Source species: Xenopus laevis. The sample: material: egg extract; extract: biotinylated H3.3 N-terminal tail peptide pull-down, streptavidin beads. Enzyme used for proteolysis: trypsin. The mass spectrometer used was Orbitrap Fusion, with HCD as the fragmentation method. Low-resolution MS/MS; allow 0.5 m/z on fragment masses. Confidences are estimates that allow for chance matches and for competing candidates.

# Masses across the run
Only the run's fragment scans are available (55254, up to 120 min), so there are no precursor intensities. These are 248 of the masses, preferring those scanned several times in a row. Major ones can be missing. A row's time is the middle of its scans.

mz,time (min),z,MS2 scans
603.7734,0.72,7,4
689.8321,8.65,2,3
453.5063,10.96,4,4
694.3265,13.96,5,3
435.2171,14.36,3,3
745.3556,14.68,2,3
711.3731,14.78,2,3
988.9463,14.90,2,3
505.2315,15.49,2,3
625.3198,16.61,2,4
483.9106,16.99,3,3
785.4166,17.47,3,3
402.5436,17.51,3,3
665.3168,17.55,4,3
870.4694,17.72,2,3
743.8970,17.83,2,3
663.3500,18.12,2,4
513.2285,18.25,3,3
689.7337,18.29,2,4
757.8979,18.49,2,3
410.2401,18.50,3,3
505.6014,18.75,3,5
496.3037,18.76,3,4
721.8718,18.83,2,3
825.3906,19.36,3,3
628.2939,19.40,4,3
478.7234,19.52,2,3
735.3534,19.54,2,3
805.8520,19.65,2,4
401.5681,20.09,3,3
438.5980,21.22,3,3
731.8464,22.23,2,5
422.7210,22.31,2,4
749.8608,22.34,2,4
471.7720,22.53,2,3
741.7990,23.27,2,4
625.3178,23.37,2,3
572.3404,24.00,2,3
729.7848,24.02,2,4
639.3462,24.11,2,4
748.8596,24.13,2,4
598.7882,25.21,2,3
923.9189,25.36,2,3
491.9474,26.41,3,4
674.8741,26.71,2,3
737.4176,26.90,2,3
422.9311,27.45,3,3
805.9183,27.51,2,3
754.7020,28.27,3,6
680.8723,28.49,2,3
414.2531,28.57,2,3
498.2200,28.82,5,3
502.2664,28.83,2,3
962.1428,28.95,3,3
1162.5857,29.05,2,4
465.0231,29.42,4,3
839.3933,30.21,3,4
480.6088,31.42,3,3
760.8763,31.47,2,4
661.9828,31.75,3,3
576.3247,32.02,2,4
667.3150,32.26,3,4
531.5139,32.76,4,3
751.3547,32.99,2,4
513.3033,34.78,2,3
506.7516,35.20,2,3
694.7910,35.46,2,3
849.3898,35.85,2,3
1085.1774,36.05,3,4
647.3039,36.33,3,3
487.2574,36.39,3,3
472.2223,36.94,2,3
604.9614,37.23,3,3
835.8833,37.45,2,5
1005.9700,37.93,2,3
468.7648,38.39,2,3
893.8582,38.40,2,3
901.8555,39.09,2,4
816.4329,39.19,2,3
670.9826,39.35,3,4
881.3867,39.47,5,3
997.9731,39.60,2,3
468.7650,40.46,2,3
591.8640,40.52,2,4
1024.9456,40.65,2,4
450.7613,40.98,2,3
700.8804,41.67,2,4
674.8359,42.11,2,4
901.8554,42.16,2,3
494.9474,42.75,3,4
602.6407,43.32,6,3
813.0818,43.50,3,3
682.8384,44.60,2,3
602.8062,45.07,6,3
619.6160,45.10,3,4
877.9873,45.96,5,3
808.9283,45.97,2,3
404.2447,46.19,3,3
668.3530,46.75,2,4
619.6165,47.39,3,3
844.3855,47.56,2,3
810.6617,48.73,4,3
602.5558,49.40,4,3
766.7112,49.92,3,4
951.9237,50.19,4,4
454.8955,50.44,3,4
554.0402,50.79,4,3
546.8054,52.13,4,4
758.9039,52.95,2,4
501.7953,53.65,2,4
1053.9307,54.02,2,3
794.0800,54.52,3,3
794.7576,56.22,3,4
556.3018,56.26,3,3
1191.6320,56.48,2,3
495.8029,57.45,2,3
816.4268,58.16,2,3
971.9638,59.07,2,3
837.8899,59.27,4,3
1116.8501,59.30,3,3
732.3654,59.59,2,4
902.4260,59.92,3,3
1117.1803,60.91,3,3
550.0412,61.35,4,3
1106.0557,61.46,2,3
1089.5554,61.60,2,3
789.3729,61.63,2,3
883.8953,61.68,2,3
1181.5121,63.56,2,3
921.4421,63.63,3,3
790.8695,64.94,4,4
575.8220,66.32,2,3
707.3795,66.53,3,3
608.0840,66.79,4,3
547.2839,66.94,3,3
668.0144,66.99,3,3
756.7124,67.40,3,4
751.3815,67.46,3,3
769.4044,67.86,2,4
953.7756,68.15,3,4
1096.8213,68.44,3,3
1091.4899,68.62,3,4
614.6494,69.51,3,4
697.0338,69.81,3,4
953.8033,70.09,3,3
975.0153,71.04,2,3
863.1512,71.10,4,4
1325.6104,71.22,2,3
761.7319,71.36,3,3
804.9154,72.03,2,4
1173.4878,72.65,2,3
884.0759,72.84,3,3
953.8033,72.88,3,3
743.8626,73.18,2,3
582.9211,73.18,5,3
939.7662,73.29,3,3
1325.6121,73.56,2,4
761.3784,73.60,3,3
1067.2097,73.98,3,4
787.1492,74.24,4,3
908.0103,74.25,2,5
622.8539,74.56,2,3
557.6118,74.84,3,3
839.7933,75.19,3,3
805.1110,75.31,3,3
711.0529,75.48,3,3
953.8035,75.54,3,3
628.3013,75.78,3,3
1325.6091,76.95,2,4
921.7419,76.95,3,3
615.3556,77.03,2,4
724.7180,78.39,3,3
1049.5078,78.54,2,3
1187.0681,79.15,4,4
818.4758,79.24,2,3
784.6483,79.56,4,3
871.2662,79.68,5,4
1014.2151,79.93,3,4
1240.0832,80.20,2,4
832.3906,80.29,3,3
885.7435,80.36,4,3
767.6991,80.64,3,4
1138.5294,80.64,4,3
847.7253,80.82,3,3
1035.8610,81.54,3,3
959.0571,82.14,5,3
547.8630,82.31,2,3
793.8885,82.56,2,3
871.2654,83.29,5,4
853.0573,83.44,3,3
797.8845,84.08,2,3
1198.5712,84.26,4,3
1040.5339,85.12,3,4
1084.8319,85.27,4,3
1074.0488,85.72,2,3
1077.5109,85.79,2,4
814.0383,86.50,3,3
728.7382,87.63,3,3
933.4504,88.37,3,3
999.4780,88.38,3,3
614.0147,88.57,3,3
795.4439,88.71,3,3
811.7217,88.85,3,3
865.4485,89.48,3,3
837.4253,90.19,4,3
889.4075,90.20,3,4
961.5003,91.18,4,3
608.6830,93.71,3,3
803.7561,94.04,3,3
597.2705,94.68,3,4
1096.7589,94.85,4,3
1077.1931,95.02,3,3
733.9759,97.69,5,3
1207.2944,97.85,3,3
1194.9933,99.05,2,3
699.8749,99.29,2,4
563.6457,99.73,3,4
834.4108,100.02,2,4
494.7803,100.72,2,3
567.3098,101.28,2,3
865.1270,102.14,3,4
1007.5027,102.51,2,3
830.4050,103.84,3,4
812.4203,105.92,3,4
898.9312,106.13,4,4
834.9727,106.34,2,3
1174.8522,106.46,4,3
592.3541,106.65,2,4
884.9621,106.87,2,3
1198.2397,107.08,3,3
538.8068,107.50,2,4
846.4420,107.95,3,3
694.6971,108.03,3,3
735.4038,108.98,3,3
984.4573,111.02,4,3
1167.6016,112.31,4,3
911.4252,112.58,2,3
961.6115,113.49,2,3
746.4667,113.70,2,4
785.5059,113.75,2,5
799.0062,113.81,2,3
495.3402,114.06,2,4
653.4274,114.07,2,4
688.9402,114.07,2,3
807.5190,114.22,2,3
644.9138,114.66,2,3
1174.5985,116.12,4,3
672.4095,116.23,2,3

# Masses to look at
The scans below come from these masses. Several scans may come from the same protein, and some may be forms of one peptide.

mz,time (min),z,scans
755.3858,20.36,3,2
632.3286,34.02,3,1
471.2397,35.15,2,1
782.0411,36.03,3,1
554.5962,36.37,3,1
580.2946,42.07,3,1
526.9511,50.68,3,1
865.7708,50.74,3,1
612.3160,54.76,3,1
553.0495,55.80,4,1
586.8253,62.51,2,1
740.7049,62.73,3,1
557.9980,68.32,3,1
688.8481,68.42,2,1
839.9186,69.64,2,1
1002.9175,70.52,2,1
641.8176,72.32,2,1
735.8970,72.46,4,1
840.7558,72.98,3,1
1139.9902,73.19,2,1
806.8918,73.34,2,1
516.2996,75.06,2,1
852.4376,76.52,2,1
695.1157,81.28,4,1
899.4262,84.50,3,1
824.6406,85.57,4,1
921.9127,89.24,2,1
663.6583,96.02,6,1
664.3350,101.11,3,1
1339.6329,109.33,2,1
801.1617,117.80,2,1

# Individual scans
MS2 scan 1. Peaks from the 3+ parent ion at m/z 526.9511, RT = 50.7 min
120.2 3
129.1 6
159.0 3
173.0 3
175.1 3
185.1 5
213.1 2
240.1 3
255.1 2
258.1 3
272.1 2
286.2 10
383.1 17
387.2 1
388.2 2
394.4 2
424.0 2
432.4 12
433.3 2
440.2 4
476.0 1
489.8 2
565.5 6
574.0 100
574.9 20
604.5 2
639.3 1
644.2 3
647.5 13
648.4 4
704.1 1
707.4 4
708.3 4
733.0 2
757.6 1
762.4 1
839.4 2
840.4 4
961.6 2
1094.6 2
Annotation: 175.1 y1 +R, 272.1 y2 +P, 707.4 y6, 432.4 y7++ +R, 489.8 y8++ +D, 574.0 y10++ +PA, 383.1 y10+++, 647.5 y11++ +F, 173.0 b2 +GD, 286.2 b3 +L, 255.1 y2-NH3, 258.1 a3, 120.2 Imm-F
Possible peptides: {"GDLFPADRPPQLPR": "99%"}
Source protein: Heterogeneous nuclear ribonucleoprotein M isoform X1 (hnrnpm.L, A0A1L8HW32)

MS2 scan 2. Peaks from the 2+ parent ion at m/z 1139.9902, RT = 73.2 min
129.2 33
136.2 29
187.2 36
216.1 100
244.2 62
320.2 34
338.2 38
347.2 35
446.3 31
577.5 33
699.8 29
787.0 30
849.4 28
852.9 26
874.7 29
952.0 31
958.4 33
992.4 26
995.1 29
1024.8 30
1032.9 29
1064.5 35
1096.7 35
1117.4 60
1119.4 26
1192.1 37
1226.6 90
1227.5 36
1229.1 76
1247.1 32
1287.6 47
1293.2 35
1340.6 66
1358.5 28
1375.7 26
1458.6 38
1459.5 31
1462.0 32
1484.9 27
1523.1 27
Annotation: 446.3 y4, 577.5 y5 +M, 992.4 y9, 1226.6 y11 +SF, 1458.6 y13 +TM, 1032.9 y19++, 1096.7 y20++ +Q, 216.1 b2 +SQ, 347.2 b3 +M, 1287.6 b12, 1227.5 y11 isotope, 1459.5 y13 isotope
Possible peptides: {"SQMGSSDQTMSFTNEAMSALR": "90%"}
Source protein: Mitotic spindle assembly checkpoint protein MAD1 (mad1l1.L, A0A8J1LRU7)

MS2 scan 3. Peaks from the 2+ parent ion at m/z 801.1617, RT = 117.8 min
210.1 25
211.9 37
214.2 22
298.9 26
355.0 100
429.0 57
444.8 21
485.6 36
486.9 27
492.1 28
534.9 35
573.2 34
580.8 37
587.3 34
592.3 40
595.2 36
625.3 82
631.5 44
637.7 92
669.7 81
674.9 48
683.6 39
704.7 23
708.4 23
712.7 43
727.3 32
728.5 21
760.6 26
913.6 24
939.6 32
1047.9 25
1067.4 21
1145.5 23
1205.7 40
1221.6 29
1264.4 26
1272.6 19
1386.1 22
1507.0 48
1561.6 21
Annotation: none made
Possible peptides: no peptide assigned

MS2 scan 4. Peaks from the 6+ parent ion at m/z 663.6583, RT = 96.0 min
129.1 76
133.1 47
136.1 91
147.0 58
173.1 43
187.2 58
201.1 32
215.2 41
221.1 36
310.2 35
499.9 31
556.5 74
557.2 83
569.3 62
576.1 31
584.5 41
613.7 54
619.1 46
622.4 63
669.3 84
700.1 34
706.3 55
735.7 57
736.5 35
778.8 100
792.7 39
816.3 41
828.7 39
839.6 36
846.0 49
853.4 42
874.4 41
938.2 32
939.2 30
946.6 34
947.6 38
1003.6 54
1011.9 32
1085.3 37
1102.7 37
Annotation: 147.0 y1 +K, 310.2 y2 +Y, 576.1 y4 +HE, 946.6 y15++, 1102.7 y18++ +AQL, 735.7 y18+++, 816.3 y20+++ +LE, 874.4 y22+++ +SS, 221.1 b2 +YG, 499.9 b9++, 622.4 b11++ +NM, 129.1 y1-H2O, 136.1 Imm-Y
Possible peptides: {"YGAQLSHIQNMISSLEAQLADLRSDMERQNHEYK picked at isotope +1": "90%"}
Source protein: Keratin, type I cytoskeletal 19 (XELAEV_18043110mg, A0A974H2I0) (or a close relative)

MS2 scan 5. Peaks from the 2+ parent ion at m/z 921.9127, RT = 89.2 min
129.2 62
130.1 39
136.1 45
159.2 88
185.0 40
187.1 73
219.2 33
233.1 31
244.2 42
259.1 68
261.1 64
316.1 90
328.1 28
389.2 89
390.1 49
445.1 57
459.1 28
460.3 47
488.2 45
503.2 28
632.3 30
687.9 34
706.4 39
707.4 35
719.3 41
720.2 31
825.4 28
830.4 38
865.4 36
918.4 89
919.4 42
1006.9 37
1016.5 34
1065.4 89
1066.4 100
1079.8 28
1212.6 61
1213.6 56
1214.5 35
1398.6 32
Annotation: 261.1 y2 +NK, 503.2 y4 +EL, 632.3 y5 +E, 719.3 y6 +S, 918.4 y8 +AQ, 1065.4 y9 +F, 1212.6 y10 +F, 1398.6 y11 +W, 187.1 b2 +DA, 316.1 b3 +E, 445.1 b4 +E, 129.2 y1-H2O, 919.4 y8 isotope, 1213.6 y10 isotope
Possible peptides: {"DAEEWFFAQSEELNK": "99%"}
Source protein: Keratin, type I cytoskeletal 19 (XELAEV_18043110mg, A0A974H2I0) (or a close relative)

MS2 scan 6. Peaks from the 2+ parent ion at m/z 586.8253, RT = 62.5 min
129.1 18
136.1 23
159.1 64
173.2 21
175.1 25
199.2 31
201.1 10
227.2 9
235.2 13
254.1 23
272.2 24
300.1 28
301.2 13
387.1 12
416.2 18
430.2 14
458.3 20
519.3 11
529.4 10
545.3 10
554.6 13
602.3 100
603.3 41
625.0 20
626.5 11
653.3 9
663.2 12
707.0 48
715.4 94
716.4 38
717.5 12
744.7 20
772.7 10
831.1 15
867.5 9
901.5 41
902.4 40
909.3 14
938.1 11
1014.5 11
Annotation: 175.1 y1 +R, 416.2 y3 +LQ, 545.3 y4 +E, 602.3 y5 +G, 715.4 y6 +L, 901.5 y7 +W, 1014.5 y8 +L, 272.2 b3 +ASL, 458.3 b4 +W, 254.1 b3-H2O, 430.2 a4, 603.3 y5 isotope, 716.4 y6 isotope
Possible peptides: {"ASLWLGELQR": "99%"}
Source protein: Transportin-3 (XELAEV_18020868mg, A0A974D8I7)

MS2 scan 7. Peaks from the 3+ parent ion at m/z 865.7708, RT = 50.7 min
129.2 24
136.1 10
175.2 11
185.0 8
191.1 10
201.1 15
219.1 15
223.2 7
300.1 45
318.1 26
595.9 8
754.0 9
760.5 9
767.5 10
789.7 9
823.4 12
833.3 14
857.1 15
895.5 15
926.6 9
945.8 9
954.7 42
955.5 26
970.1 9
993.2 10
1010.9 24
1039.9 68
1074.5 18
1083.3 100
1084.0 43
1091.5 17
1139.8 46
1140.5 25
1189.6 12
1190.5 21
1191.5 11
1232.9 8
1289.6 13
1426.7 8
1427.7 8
Annotation: 175.2 y1 +R, 833.3 y7, 1091.5 y10 +SGN, 1190.5 y11 +V, 595.9 y11++, 1289.6 y12 +V, 1426.7 y13 +H, 954.7 y18++, 1010.9 y19++ +I, 1039.9 y20++ +G, 1083.3 y21++ +S, 1139.8 y22++ +L, 1232.9 y24++ +SV, 219.1 b2 +MS, 318.1 b3 +V, 201.1 b2-H2O, 300.1 b3-H2O, 191.1 a2, 1191.5 y11 isotope, 1427.7 y13 isotope
Possible peptides: {"MSVLSGIGSLSHHVVSGNSNQELSR": "99%"}
Source protein: a variant or close relative of EIF-2-alpha kinase activator GCN1 (gcn1.L, A0A1L8I066)

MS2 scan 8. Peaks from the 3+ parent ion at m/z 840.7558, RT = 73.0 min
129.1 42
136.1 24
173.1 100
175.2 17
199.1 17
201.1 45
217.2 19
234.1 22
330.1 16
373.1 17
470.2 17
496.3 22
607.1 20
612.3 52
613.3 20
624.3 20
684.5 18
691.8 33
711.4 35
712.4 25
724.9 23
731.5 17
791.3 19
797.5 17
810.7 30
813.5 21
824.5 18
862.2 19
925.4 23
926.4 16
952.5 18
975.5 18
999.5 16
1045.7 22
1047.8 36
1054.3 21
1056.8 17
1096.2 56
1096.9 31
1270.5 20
Annotation: 234.1 y2 +SK, 175.2 y3++ +D, 496.3 y4 +F, 624.3 y5 +Q, 711.4 y6 +S, 925.4 y8 +DV, 1270.5 y11 +SEE, 999.5 y17++, 1047.8 y18++ +P, 1096.2 y19++ +P, 201.1 b2 +TV, 330.1 b3 +E, 129.1 y1-H2O, 217.2 y2-NH3, 724.9 b13-H2O++, 173.1 a2, 926.4 y8 isotope
Possible peptides: {"TVEPPFKPLLQSEEDVSQFDSK": "99%"}
Source protein: Ribosomal protein S6 kinase (rps6kb1.L, A0A1L8HFU6)

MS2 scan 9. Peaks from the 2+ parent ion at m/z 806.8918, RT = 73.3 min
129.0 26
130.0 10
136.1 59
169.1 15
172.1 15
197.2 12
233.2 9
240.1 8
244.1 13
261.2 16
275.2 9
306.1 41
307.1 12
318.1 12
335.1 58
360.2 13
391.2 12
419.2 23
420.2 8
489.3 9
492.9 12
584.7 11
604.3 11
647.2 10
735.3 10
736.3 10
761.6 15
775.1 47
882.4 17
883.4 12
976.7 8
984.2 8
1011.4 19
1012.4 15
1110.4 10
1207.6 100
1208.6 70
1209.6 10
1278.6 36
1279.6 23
Annotation: 360.2 y3 +GQR, 489.3 y4 +E, 735.3 y6 +FV, 882.4 y7 +F, 1011.4 y8 +E, 1110.4 y9 +V, 1207.6 y10 +P, 604.3 y10++, 1278.6 y11 +A, 172.1 b2 +NG, 335.1 b3 +Y, 318.1 b3-NH3, 136.1 Imm-Y, 883.4 y7 isotope, 1012.4 y8 isotope, 1208.6 y10 isotope, 1279.6 y11 isotope
Possible peptides: {"NGYAPVEFFVEGQR": "99%"}
Source protein: Dihydroxyacetone phosphate acyltransferase (gnpat.S, A0A8J0VC43)

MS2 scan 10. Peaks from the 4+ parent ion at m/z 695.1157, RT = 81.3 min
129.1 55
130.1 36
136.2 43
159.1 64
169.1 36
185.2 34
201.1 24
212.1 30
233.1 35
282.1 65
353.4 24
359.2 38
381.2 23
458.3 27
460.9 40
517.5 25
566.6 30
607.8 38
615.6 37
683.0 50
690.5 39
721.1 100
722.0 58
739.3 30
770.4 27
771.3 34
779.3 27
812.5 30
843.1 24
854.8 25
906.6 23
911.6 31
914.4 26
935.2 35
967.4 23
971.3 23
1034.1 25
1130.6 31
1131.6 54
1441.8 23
Annotation: 359.2 y3 +PSR, 458.3 y4 +V, 779.3 y7 +HAI, 683.0 y12++, 739.3 y13++ +I, 566.6 b5, 967.4 b9, 615.6 b11++ +FD, 159.1 Imm-W
Possible peptides: {"KPLLNSGAWFDAIENDNLHAIVPSR": "90%"}
Source protein: TRAF-type zinc finger domain-containing protein 1 (trafd1.S, A0A8J1M3P1)

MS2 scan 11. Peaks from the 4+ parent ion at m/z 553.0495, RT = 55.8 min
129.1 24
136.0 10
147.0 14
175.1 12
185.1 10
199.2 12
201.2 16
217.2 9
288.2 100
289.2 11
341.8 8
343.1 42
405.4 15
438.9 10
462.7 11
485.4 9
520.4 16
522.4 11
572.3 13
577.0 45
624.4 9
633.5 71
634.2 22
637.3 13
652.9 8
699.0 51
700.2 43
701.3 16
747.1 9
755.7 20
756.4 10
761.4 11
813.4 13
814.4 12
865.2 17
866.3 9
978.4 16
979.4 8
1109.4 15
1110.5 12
Annotation: 175.1 y1 +R, 288.2 y2 +I, 405.4 y6++, 462.7 y7++ +D, 577.0 y9++ +ID, 633.5 y10++ +L, 699.0 y11++ +M, 755.7 y12++ +L, 572.3 b6, 813.4 b8 +QL, 624.4 y10-H2O++, 341.8 b7-H2O++, 520.4 y8++ or b10-H2O++
Possible peptides: {"KLDAGSQLMLIDDLHRDIR": "99%"}
Source protein: EIF-2-alpha kinase activator GCN1 (gcn1.L, A0A1L8I066)

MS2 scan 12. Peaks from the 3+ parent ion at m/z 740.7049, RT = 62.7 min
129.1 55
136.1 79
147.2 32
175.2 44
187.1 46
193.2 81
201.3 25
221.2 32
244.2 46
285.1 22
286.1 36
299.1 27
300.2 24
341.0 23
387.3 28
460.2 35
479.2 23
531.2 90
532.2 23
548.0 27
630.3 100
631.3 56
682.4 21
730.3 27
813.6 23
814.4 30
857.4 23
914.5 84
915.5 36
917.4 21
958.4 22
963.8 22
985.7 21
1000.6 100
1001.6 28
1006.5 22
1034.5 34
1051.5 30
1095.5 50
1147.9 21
Annotation: 175.2 y1 +R, 460.2 y4 +GID, 531.2 y5 +A, 630.3 y6 +V, 857.4 y8 +NL, 914.5 y9 +G, 985.7 y10 +A, 814.4 y17++, 1000.6 y21++, 221.2 b2 +GY, 1034.5 b10, 682.4 b15++, 193.2 a2, 1006.5 a10, 136.1 Imm-Y, 532.2 y5 isotope, 915.5 y9 isotope
Possible peptides: {"GYGDSLDRGIGSGAGNLVAGIDR": "90%"}
Source protein: Heterogeneous nuclear ribonucleoprotein M isoform X1 (hnrnpm.L, A0A1L8HW32)

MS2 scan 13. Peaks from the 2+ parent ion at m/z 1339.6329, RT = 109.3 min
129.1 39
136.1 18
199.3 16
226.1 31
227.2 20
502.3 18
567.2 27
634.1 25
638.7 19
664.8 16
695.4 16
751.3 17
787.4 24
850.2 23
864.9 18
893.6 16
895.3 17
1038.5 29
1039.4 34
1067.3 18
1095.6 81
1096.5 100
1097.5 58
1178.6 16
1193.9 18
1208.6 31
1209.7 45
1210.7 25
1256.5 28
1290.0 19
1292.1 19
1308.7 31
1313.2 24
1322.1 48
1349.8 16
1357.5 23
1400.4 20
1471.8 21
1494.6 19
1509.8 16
Annotation: 502.3 y4, 1038.5 y8, 1095.6 y9 +G, 1208.6 y10 +I, 1322.1 y11 +L, 1209.7 b10, 136.1 Imm-Y, 1210.7 b10 isotope
Possible peptides: {"ITTDEWGENYFLIGPYFENNVR picked at isotope +1": "90%"}
Source protein: Glycogen [starch] synthase (LOC108697802, A0A8J1LDN1)

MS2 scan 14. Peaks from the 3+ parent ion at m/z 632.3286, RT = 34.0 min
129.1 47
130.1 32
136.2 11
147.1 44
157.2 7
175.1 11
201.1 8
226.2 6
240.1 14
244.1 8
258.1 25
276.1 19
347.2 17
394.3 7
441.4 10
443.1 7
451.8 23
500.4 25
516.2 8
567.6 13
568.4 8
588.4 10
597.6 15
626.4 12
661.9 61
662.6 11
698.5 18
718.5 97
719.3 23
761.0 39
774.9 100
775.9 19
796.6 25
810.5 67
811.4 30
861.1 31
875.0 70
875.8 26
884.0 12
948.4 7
Annotation: 147.1 y1 +K, 276.1 y2 +E, 347.2 y3 +A, 698.5 y11++, 500.4 b4, 394.3 b6++ +MR, 451.8 b7++ +D, 516.2 b8++ +Q, 597.6 b9++ +Y, 661.9 b10++ +E, 718.5 b11++ +L, 774.9 b12++ +L, 810.5 b13++ +A, 875.0 b14++ +E, 258.1 y2-H2O, 588.4 b9-H2O++, 129.1 a1 or y1-H2O, 626.4 precursor-H2O+++, 136.2 Imm-Y
Possible peptides: {"RLTEMRDQYELLAEK": "99%"}
Source protein: Keratin, type I cytoskeletal 19 (XELAEV_18043110mg, A0A974H2I0) (or a close relative)

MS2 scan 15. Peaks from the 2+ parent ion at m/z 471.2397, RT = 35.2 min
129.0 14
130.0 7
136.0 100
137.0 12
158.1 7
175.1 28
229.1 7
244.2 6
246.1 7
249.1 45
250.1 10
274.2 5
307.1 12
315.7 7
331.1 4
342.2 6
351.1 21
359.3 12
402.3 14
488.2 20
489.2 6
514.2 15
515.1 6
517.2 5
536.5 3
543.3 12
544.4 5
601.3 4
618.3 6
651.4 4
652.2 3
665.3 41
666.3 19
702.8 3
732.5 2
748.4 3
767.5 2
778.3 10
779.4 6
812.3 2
Annotation: none made
Possible peptides: no confident match

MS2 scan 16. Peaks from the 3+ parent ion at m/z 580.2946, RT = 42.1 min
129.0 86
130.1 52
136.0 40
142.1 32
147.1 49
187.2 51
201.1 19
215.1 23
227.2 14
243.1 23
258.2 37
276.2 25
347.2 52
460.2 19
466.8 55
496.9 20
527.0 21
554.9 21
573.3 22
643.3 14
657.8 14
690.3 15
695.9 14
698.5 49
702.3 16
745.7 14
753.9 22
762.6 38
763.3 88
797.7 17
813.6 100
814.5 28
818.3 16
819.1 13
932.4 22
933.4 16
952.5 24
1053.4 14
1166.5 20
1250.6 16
Against scan 14, this peptide measures about 156.10 Da lighter. The peaks in common include scan 14's y1, y2, y3 and y11++.
Annotation: 147.1 y1 +K, 276.2 y2 +E, 347.2 y3 +A, 460.2 y4 +L, 573.3 y5 +L, 702.3 y6 +E, 554.9 y9++ +DQY, 698.5 y11++ +MR, 763.3 y12++ +E, 813.6 y13++ +T, 215.1 b2 +LT, 1166.5 b9, 129.0 y1-H2O, 258.2 y2-H2O, 753.9 y12-H2O++, 187.2 a2, 136.0 Imm-Y
Possible peptides: {"LTEMRDQYELLAEK": "99%"}
Source protein: Keratin, type I cytoskeletal 19 (XELAEV_18043110mg, A0A974H2I0) (or a close relative)

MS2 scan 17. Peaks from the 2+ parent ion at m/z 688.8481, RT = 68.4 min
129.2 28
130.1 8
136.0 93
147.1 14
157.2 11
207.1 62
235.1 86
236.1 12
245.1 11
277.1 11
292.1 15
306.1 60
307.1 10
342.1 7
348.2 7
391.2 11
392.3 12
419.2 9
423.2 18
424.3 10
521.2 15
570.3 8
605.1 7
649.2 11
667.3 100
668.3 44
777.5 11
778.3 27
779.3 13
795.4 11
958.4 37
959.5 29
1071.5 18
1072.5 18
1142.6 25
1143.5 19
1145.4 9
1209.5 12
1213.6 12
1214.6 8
Annotation: 147.1 y1 +K, 423.2 y3 +FE, 570.3 y4 +F, 667.3 y5 +P, 795.4 y6 +Q, 958.4 y7 +Y, 1071.5 y8 +L, 1142.6 y9 +A, 1213.6 y10 +A, 235.1 b2 +YA, 306.1 b3 +A, 419.2 b4 +L, 129.2 y1-H2O, 649.2 y5-H2O, 778.3 y6-NH3, 207.1 a2, 391.2 a4, 668.3 y5 isotope, 779.3 y6-NH3 isotope, 959.5 y7 isotope, 1143.5 y9 isotope, 1214.6 y10 isotope
Possible peptides: {"YAALYQPFFEK": "99%"}
Source protein: Nucleosome assembly protein 1-like 1-B (nap1l1-b, Q7ZY81)

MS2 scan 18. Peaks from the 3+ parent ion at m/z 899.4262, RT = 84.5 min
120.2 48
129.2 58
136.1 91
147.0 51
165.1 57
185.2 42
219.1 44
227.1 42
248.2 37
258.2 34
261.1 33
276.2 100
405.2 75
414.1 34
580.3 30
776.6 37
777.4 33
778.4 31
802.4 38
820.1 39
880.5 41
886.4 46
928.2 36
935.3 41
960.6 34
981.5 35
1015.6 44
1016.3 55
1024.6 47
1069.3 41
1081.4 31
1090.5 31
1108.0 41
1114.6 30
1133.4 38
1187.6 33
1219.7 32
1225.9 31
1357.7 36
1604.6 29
Annotation: 147.0 y1 +K, 886.4 y7, 1015.6 y8 +E, 1114.6 y9 +V, 1357.7 y11 +DQ, 802.4 y13++ +DM, 1024.6 y17++, 1081.4 y18++ +I, 276.2 b2 +FQ, 405.2 b3 +E, 1225.9 b20++, 248.2 a2, 120.2 Imm-F
Possible peptides: {"FQEMIETTLDMDQVENHEFLVK": "99%"}
Source protein: DNA mismatch repair protein (msh2.L, A0A1L8G6D6)

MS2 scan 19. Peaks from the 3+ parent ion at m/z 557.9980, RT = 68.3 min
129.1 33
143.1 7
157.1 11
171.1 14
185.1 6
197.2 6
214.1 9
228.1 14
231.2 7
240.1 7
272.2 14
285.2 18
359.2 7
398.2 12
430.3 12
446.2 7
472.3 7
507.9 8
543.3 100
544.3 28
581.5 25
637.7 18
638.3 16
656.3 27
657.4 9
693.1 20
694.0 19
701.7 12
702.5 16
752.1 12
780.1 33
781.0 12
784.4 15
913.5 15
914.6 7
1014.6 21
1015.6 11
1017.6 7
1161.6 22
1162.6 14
Annotation: 359.2 y3 +ARL, 446.2 y4 +S, 543.3 y5 +P, 272.2 y5++, 656.3 y6 +L, 784.4 y7 +K, 913.5 y8 +E, 1014.6 y9 +T, 507.9 y9++, 1161.6 y10 +F, 581.5 y10++, 637.7 y11++ +I, 701.7 y12++ +Q, 780.1 y14++ +GV, 171.1 b2 +LG, 398.2 b4 +VQ, 143.1 a2, 693.1 b13++ or y12-H2O++, 544.3 y5 isotope, 914.6 y8 isotope, 1015.6 y9 isotope, 1162.6 y10 isotope
Possible peptides: {"LGVQIFTEKLPSARL": "99%"}
Source protein: Dihydroxyacetone phosphate acyltransferase (gnpat.S, A0A8J0VC43)

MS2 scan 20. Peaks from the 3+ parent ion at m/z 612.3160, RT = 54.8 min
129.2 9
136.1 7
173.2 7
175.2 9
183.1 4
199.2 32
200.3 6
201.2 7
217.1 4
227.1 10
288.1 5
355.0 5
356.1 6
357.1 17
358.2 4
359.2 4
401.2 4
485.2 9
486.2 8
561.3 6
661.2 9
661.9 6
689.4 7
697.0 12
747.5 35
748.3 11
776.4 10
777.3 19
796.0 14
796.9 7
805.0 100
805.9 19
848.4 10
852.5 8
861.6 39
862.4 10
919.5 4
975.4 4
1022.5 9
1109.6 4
Annotation: 175.2 y1 +R, 748.3 y6, 561.3 y9++ +EML, 661.2 y11++ +SL, 697.0 y12++ +A, 747.5 y13++ +T, 805.0 y14++ +D, 227.1 b2 +IL, 401.2 y3-NH3, 975.4 y8-NH3, 796.0 y14-H2O++, 852.5 y15-H2O++, 199.2 a2, 861.6 y7 or y15++
Possible peptides: {"ILDTASLEMLNESSRR": "99%"}
Source protein: EIF-2-alpha kinase activator GCN1 (gcn1.L, A0A1L8I066)

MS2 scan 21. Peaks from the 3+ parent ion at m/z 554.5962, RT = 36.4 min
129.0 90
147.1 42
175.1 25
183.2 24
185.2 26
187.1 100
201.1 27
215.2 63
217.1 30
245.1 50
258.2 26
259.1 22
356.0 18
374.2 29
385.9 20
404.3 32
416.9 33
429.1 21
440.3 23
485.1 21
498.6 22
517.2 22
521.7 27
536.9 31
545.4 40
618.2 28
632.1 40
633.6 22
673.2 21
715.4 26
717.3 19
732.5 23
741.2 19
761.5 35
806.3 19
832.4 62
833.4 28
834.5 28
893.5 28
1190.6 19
Annotation: 147.1 y1 +K, 404.3 y3 +KE, 517.2 y4 +L, 761.5 y6 +ED, 832.4 y7 +A, 416.9 y7++, 440.3 y11+++, 215.2 b2 +VD, 717.3 b6, 129.0 y1-H2O, 258.2 y2-H2O, 715.4 y12-H2O++, 187.1 a2, 521.7 y13+++ or y9-H2O++, 833.4 y7 isotope
Possible peptides: {"VDEEEDIAEDLKEK": "99%"}
Source protein: Nucleosome assembly protein 1-like 1-B (nap1l1-b, Q7ZY81)

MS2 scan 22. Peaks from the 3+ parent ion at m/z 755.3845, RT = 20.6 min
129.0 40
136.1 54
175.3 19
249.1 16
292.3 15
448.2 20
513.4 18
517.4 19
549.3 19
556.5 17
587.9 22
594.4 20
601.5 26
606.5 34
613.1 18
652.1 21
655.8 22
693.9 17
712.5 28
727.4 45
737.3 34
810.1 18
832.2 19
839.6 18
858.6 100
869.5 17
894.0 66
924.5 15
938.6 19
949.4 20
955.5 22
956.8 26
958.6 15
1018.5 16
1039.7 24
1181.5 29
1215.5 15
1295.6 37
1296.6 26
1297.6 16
Annotation: 175.3 y1 +R, 606.5 y6, 1018.5 y11, 1181.5 y12 +Y, 1295.6 y14 +GG, 810.1 y17++ +SVH, 858.6 y18++ +P, 894.0 y19++ +A, 1039.7 y21++ +YK, 549.3 b5, 832.2 b8 +PSV, 136.1 Imm-Y, 1296.6 y14 isotope
Possible peptides: {"VSYKAPSVHGGYGGQGISVSSAR": "99%"}
Source protein: Keratin, type I cytoskeletal 19 (XELAEV_18043110mg, A0A974H2I0) (or a close relative)

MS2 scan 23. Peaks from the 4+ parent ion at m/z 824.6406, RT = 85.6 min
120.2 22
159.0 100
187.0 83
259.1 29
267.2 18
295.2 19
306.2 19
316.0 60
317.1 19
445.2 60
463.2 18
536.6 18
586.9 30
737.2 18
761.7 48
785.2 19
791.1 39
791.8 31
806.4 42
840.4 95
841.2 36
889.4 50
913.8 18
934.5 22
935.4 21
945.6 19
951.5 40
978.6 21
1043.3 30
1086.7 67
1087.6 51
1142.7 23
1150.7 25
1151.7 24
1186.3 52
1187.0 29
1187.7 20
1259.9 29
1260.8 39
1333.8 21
Against scan 5, the neutral mass is about 1452.72 Da heavier. The peaks in common include scan 5's b2, b3 and b4.
Annotation: 463.2 y4, 934.5 y8, 536.6 y9++ +H, 586.9 y10++ +T, 913.8 y16++, 978.6 y17++ +E, 1043.3 y18++ +E, 1086.7 y19++ +S, 1150.7 y20++ +Q, 1186.3 y21++ +A, 791.1 y21+++, 1259.9 y22++ +F, 889.4 y23+++ +F, 951.5 y24+++ +W, 187.0 b2 +DA, 316.0 b3 +E, 445.2 b4 +E, 120.2 Imm-F, 159.0 Imm-W
Possible peptides: {"DAEEWFFAQSEELNKEVATHTEQIQTSK": "99%"}
Source protein: Keratin, type I cytoskeletal 19 (XELAEV_18043110mg, A0A974H2I0) (or a close relative)

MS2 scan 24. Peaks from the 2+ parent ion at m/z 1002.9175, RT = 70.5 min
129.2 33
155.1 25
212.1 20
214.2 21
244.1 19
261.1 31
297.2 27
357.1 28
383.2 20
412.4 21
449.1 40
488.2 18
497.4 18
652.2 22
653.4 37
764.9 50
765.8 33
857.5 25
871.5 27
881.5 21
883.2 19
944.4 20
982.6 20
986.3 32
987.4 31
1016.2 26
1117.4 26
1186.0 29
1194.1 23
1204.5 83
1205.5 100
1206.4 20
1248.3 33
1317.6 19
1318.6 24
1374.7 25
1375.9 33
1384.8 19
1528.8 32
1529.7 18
Annotation: 261.1 y2 +NK, 449.1 y4 +GM, 653.4 y6 +GF, 871.5 y8 +SM, 986.3 y9 +D, 1117.4 y10 +M, 1204.5 y11 +S, 1317.6 y12 +I, 1374.7 y13 +G, 1528.8 y15 +PG, 764.9 y15++, 129.2 y1-H2O, 244.1 y2-NH3, 214.2 b3-H2O, 1529.7 y15 isotope
Possible peptides: {"GSSMGGPGGISMDSMGFGMNK": "99%"}
Source protein: Heterogeneous nuclear ribonucleoprotein M isoform X1 (hnrnpm.L, A0A1L8HW32)

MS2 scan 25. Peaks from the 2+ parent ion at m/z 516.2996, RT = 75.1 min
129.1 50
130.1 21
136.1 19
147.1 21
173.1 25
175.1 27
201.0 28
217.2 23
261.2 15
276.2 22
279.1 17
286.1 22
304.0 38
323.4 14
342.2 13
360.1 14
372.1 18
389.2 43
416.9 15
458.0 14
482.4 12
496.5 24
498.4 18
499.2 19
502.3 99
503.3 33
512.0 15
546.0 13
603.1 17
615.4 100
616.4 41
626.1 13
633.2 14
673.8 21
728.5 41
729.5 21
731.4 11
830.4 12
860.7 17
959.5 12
Annotation: 175.1 y1 +R, 276.2 y2 +T, 389.2 y3 +L, 502.3 y4 +L, 615.4 y5 +L, 728.5 y6 +L, 173.1 b2 +GD, 304.0 b3 +M, 286.1 b3-H2O, 503.3 y4 isotope, 616.4 y5 isotope, 729.5 y6 isotope
Possible peptides: {"GDMLLLLTR": "99%"}
Source protein: EIF-2-alpha kinase activator GCN1 (gcn1.L, A0A1L8I066)

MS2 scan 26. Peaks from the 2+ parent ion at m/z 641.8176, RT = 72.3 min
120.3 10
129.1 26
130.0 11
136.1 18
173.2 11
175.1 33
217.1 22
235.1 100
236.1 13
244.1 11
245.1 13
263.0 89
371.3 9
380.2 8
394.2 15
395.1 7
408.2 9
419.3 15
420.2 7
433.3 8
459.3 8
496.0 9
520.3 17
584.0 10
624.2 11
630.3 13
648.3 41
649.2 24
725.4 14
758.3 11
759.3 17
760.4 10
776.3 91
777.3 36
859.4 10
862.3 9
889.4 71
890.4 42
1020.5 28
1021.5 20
Annotation: 175.1 y1 +R, 419.3 y3 +ML, 520.3 y4 +T, 648.3 y5 +Q, 776.3 y6 +Q, 889.4 y7 +L, 1020.5 y8 +M, 263.0 b2 +DF, 394.2 b3 +M, 630.3 y5-H2O, 758.3 y6-H2O, 759.3 y6-NH3, 245.1 b2-H2O, 235.1 a2, 760.4 y6-NH3 isotope, 777.3 y6 isotope, 890.4 y7 isotope, 1021.5 y8 isotope
Possible peptides: {"DFMLQQTMLR": "99%"}
Source protein: Lactoylglutathione lyase (glo1.L, A0A8J1KPI6)

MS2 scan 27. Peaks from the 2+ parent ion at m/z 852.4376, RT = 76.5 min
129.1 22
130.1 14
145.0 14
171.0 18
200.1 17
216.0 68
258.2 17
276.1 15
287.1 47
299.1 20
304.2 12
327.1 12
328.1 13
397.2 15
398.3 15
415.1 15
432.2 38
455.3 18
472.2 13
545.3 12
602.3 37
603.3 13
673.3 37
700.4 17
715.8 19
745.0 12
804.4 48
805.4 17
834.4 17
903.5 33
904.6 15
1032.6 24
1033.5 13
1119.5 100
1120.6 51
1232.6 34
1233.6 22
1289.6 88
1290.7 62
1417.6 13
Annotation: 276.1 y2 +EK, 432.2 y4 +GV, 545.3 y5 +L, 602.3 y6 +G, 673.3 y7 +A, 804.4 y8 +M, 903.5 y9 +V, 1032.6 y10 +E, 1119.5 y11 +S, 1232.6 y12 +L, 1289.6 y13 +G, 1417.6 y14 +Q, 745.0 y15++ +A, 145.0 b2 +SG, 216.0 b3 +A, 287.1 b4 +A, 415.1 b5 +Q, 472.2 b6 +G, 129.1 y1-H2O, 258.2 y2-H2O, 700.4 y14-H2O++, 397.2 b5-H2O, 455.3 b6-NH3, 603.3 y6 isotope, 805.4 y8 isotope, 904.6 y9 isotope, 1033.5 y10 isotope, 1120.6 y11 isotope, 1233.6 y12 isotope, 1290.7 y13 isotope
Possible peptides: {"SGAAQGLSEVMAGLGVEK": "99%"}
Source protein: EIF-2-alpha kinase activator GCN1 (gcn1.L, A0A1L8I066)

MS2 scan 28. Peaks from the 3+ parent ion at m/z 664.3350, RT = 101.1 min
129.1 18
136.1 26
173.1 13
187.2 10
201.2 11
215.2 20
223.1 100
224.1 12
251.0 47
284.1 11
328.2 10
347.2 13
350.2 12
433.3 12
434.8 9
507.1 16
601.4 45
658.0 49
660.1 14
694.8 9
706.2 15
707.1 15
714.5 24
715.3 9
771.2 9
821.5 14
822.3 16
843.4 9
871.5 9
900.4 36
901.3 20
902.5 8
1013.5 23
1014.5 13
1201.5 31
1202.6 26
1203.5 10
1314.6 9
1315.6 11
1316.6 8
Annotation: 347.2 y3 +ATR, 706.2 y6 +DED, 843.4 y7 +H, 900.4 y8 +G, 1013.5 y9 +L, 507.1 y9++, 1201.5 y11 +GM, 601.4 y11++, 1314.6 y12 +L, 658.0 y12++, 714.5 y13++ +L, 771.2 y14++ +L, 821.5 y15++ +T, 251.0 b2 +SY, 350.2 b3 +V, 223.1 a2, 136.1 Imm-Y, 901.3 y8 isotope, 1014.5 y9 isotope, 1202.6 y11 isotope
Possible peptides: {"SYVTLLLGMLGHDEDATR": "99%"}
Source protein: EIF-2-alpha kinase activator GCN1 (gcn1.L, A0A1L8I066)

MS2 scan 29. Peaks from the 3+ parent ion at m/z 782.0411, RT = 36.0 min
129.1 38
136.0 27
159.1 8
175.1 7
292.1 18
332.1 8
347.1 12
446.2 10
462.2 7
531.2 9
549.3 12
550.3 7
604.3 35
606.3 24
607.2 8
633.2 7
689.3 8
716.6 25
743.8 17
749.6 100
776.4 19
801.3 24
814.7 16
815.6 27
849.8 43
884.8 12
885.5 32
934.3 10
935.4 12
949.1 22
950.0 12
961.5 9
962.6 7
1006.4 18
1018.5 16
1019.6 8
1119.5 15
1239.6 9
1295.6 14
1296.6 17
Compared with scan 22, this peptide measures about 79.97 Da heavier. Recurring here: scan 22's b5, y1, y6, y11 and y14. Shifted by that mass, divided by the ion's charge: that scan's y17++ to 849.8, y19++ to 934.3.
Annotation: 175.1 y1 +R, 606.3 y6, 776.4 y8 +GI, 961.5 y10 +GQ, 1018.5 y11 +G, 1295.6 y14 +GGY, 849.8 y17++ +S(+79.97)VH, 934.3 y19++ +AP, 549.3 b5, 462.2 b13+++, 1006.4 b20++, 949.1 y20-H3PO4++, 633.2 y20-H3PO4+++, 332.1 b3-H2O, 531.2 b5-H2O, 159.1 a2, 716.6 y22-H3PO4+++ or y15++, 749.6 precursor-H3PO4+++, 136.0 Imm-Y, 607.2 y6 isotope, 962.6 y10 isotope, 1019.6 y11 isotope
Possible peptides: {"VSYKAPS(+79.97)VHGGYGGQGISVSSAR": "95%"}
Source protein: Keratin, type I cytoskeletal 19 (XELAEV_18043110mg, A0A974H2I0) (or a close relative)

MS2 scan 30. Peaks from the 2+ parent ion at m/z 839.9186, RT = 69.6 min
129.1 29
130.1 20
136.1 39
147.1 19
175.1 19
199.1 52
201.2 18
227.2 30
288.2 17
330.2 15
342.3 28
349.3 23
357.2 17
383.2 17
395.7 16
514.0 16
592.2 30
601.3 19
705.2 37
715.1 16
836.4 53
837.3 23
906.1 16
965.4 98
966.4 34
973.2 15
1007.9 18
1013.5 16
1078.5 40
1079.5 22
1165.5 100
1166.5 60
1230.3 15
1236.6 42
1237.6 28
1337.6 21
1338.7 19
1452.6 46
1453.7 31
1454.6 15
Against scan 20, the neutral mass is about 156.10 Da lighter. Shared peaks include scan 20's b2 and y1. Shifted by that mass: scan 20's y6 to 592.2 (y5 here).
Annotation: 175.1 y1 +R, 349.3 y3 +SS, 592.2 y5 +NE, 705.2 y6 +L, 836.4 y7 +M, 965.4 y8 +E, 1078.5 y9 +L, 1165.5 y10 +S, 1236.6 y11 +A, 1337.6 y12 +T, 1452.6 y13 +D, 227.2 b2 +IL, 342.3 b3 +D, 601.3 b6 +TAS, 199.1 a2, 837.3 y7 isotope, 966.4 y8 isotope, 1079.5 y9 isotope, 1166.5 y10 isotope, 1237.6 y11 isotope, 1338.7 y12 isotope, 1453.7 y13 isotope
Possible peptides: {"ILDTASLEMLNESSR": "99%"}
Source protein: EIF-2-alpha kinase activator GCN1 (gcn1.L, A0A1L8I066)

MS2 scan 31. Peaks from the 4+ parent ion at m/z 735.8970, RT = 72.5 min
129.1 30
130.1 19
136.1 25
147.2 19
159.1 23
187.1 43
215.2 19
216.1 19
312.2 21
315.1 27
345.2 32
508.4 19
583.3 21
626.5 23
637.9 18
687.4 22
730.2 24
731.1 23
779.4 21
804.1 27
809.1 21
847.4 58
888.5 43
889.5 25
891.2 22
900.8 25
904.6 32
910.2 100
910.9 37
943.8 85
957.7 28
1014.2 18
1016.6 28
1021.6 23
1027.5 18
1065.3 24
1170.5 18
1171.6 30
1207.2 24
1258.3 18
Annotation: 187.1 y3++ +VVR, 583.3 y5 +PL, 888.5 y8 +PAH, 1016.6 y9 +K, 637.9 y11++ +EE, 687.4 y12++ +V, 809.1 y14++ +NE, 900.8 y16++ +AL, 957.7 y17++ +L, 1021.6 y19++ +GA, 1065.3 y20++ +S, 312.2 b3 +PVD, 626.5 b6 +VSQ, 1027.5 b10, 1170.5 b22-H2O++, 159.1 Imm-W, 889.5 y8 isotope
Possible peptides: {"PVDVSQWSGALALNEVEEKPAHPLVVR": "99%"}
Source protein: Phosphatidylethanolamine-binding protein 1 (XELAEV_18007898mg, A0A974I5U0)

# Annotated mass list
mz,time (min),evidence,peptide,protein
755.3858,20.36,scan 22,VSYKAPSVHGGYGGQGISVSSAR,"Keratin, type I cytoskeletal 19 (A0A974H2I0) (or a close relative)"
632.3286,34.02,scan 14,RLTEMRDQYELLAEK,"Keratin, type I cytoskeletal 19 (A0A974H2I0) (or a close relative)"
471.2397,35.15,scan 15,unlabelled,-
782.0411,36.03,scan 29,VSYKAPS(+79.97)VHGGYGGQGISVSSAR,"Keratin, type I cytoskeletal 19 (A0A974H2I0) (or a close relative)"
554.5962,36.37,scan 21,VDEEEDIAEDLKEK,nap1l1-b
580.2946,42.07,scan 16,LTEMRDQYELLAEK,"Keratin, type I cytoskeletal 19 (A0A974H2I0) (or a close relative)"
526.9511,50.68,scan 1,GDLFPADRPPQLPR,hnrnpm.L
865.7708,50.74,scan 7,MSVLSGIGSLSHHVVSGNSNQELSR,a variant or close relative of gcn1.L
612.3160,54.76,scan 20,ILDTASLEMLNESSRR,gcn1.L
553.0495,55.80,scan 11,KLDAGSQLMLIDDLHRDIR,gcn1.L
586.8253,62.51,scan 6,ASLWLGELQR,Transportin-3 (A0A974D8I7)
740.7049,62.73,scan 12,GYGDSLDRGIGSGAGNLVAGIDR,hnrnpm.L
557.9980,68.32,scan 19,LGVQIFTEKLPSARL,gnpat.S
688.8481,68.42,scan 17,YAALYQPFFEK,nap1l1-b
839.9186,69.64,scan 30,ILDTASLEMLNESSR,gcn1.L
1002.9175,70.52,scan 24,GSSMGGPGGISMDSMGFGMNK,hnrnpm.L
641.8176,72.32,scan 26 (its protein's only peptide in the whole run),DFMLQQTMLR,glo1.L (rests on one peptide)
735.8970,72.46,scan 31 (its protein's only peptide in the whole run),PVDVSQWSGALALNEVEEKPAHPLVVR,Phosphatidylethanolamine-binding protein 1 (A0A974I5U0) (rests on one peptide)
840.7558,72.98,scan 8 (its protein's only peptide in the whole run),TVEPPFKPLLQSEEDVSQFDSK,rps6kb1.L (rests on one peptide)
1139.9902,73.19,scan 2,SQMGSSDQTMSFTNEAMSALR,mad1l1.L
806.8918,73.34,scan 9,NGYAPVEFFVEGQR,gnpat.S
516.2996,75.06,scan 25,GDMLLLLTR,gcn1.L
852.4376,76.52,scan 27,SGAAQGLSEVMAGLGVEK,gcn1.L
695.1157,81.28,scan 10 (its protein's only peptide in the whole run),KPLLNSGAWFDAIENDNLHAIVPSR,trafd1.S (rests on one peptide)
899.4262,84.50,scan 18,FQEMIETTLDMDQVENHEFLVK,msh2.L
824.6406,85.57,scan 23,DAEEWFFAQSEELNKEVATHTEQIQTSK,"Keratin, type I cytoskeletal 19 (A0A974H2I0) (or a close relative)"
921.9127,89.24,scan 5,DAEEWFFAQSEELNK,"Keratin, type I cytoskeletal 19 (A0A974H2I0) (or a close relative)"
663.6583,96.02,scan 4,YGAQLSHIQNMISSLEAQLADLRSDMERQNHEYK picked at isotope +1,"Keratin, type I cytoskeletal 19 (A0A974H2I0) (or a close relative)"
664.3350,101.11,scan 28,SYVTLLLGMLGHDEDATR,gcn1.L
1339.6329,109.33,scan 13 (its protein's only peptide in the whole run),ITTDEWGENYFLIGPYFENNVR picked at isotope +1,Glycogen [starch] synthase (A0A8J1LDN1) (rests on one peptide)
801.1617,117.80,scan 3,unlabelled,-

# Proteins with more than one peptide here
- Scans 1, 12 and 24: 3 peptides of Heterogeneous nuclear ribonucleoprotein M isoform X1 (hnrnpm.L, A0A1L8HW32). These scans cover residues 323-336, 359-379 and 431-453 of its 742 residues.
- Scans 4, 5, 14, 16, 22, 23 and 29: 6 peptides of Keratin, type I cytoskeletal 19 (XELAEV_18043110mg, A0A974H2I0). These scans cover residues 27-49, 272-286, 290-317 and 355-388 of its 412 residues.
- Scans 7, 11, 20, 25, 27, 28 and 30: 7 peptides of EIF-2-alpha kinase activator GCN1 (gcn1.L, A0A1L8I066) or of its close relatives.
- Scans 9 and 19: 2 peptides of Dihydroxyacetone phosphate acyltransferase (gnpat.S, A0A8J0VC43). These scans cover residues 220-233 and 654-668 of its 668 residues.
- Scans 17 and 21: 2 peptides of Nucleosome assembly protein 1-like 1-B (nap1l1-b, Q7ZY81). These scans cover residues 107-117 and 137-150 of its 393 residues.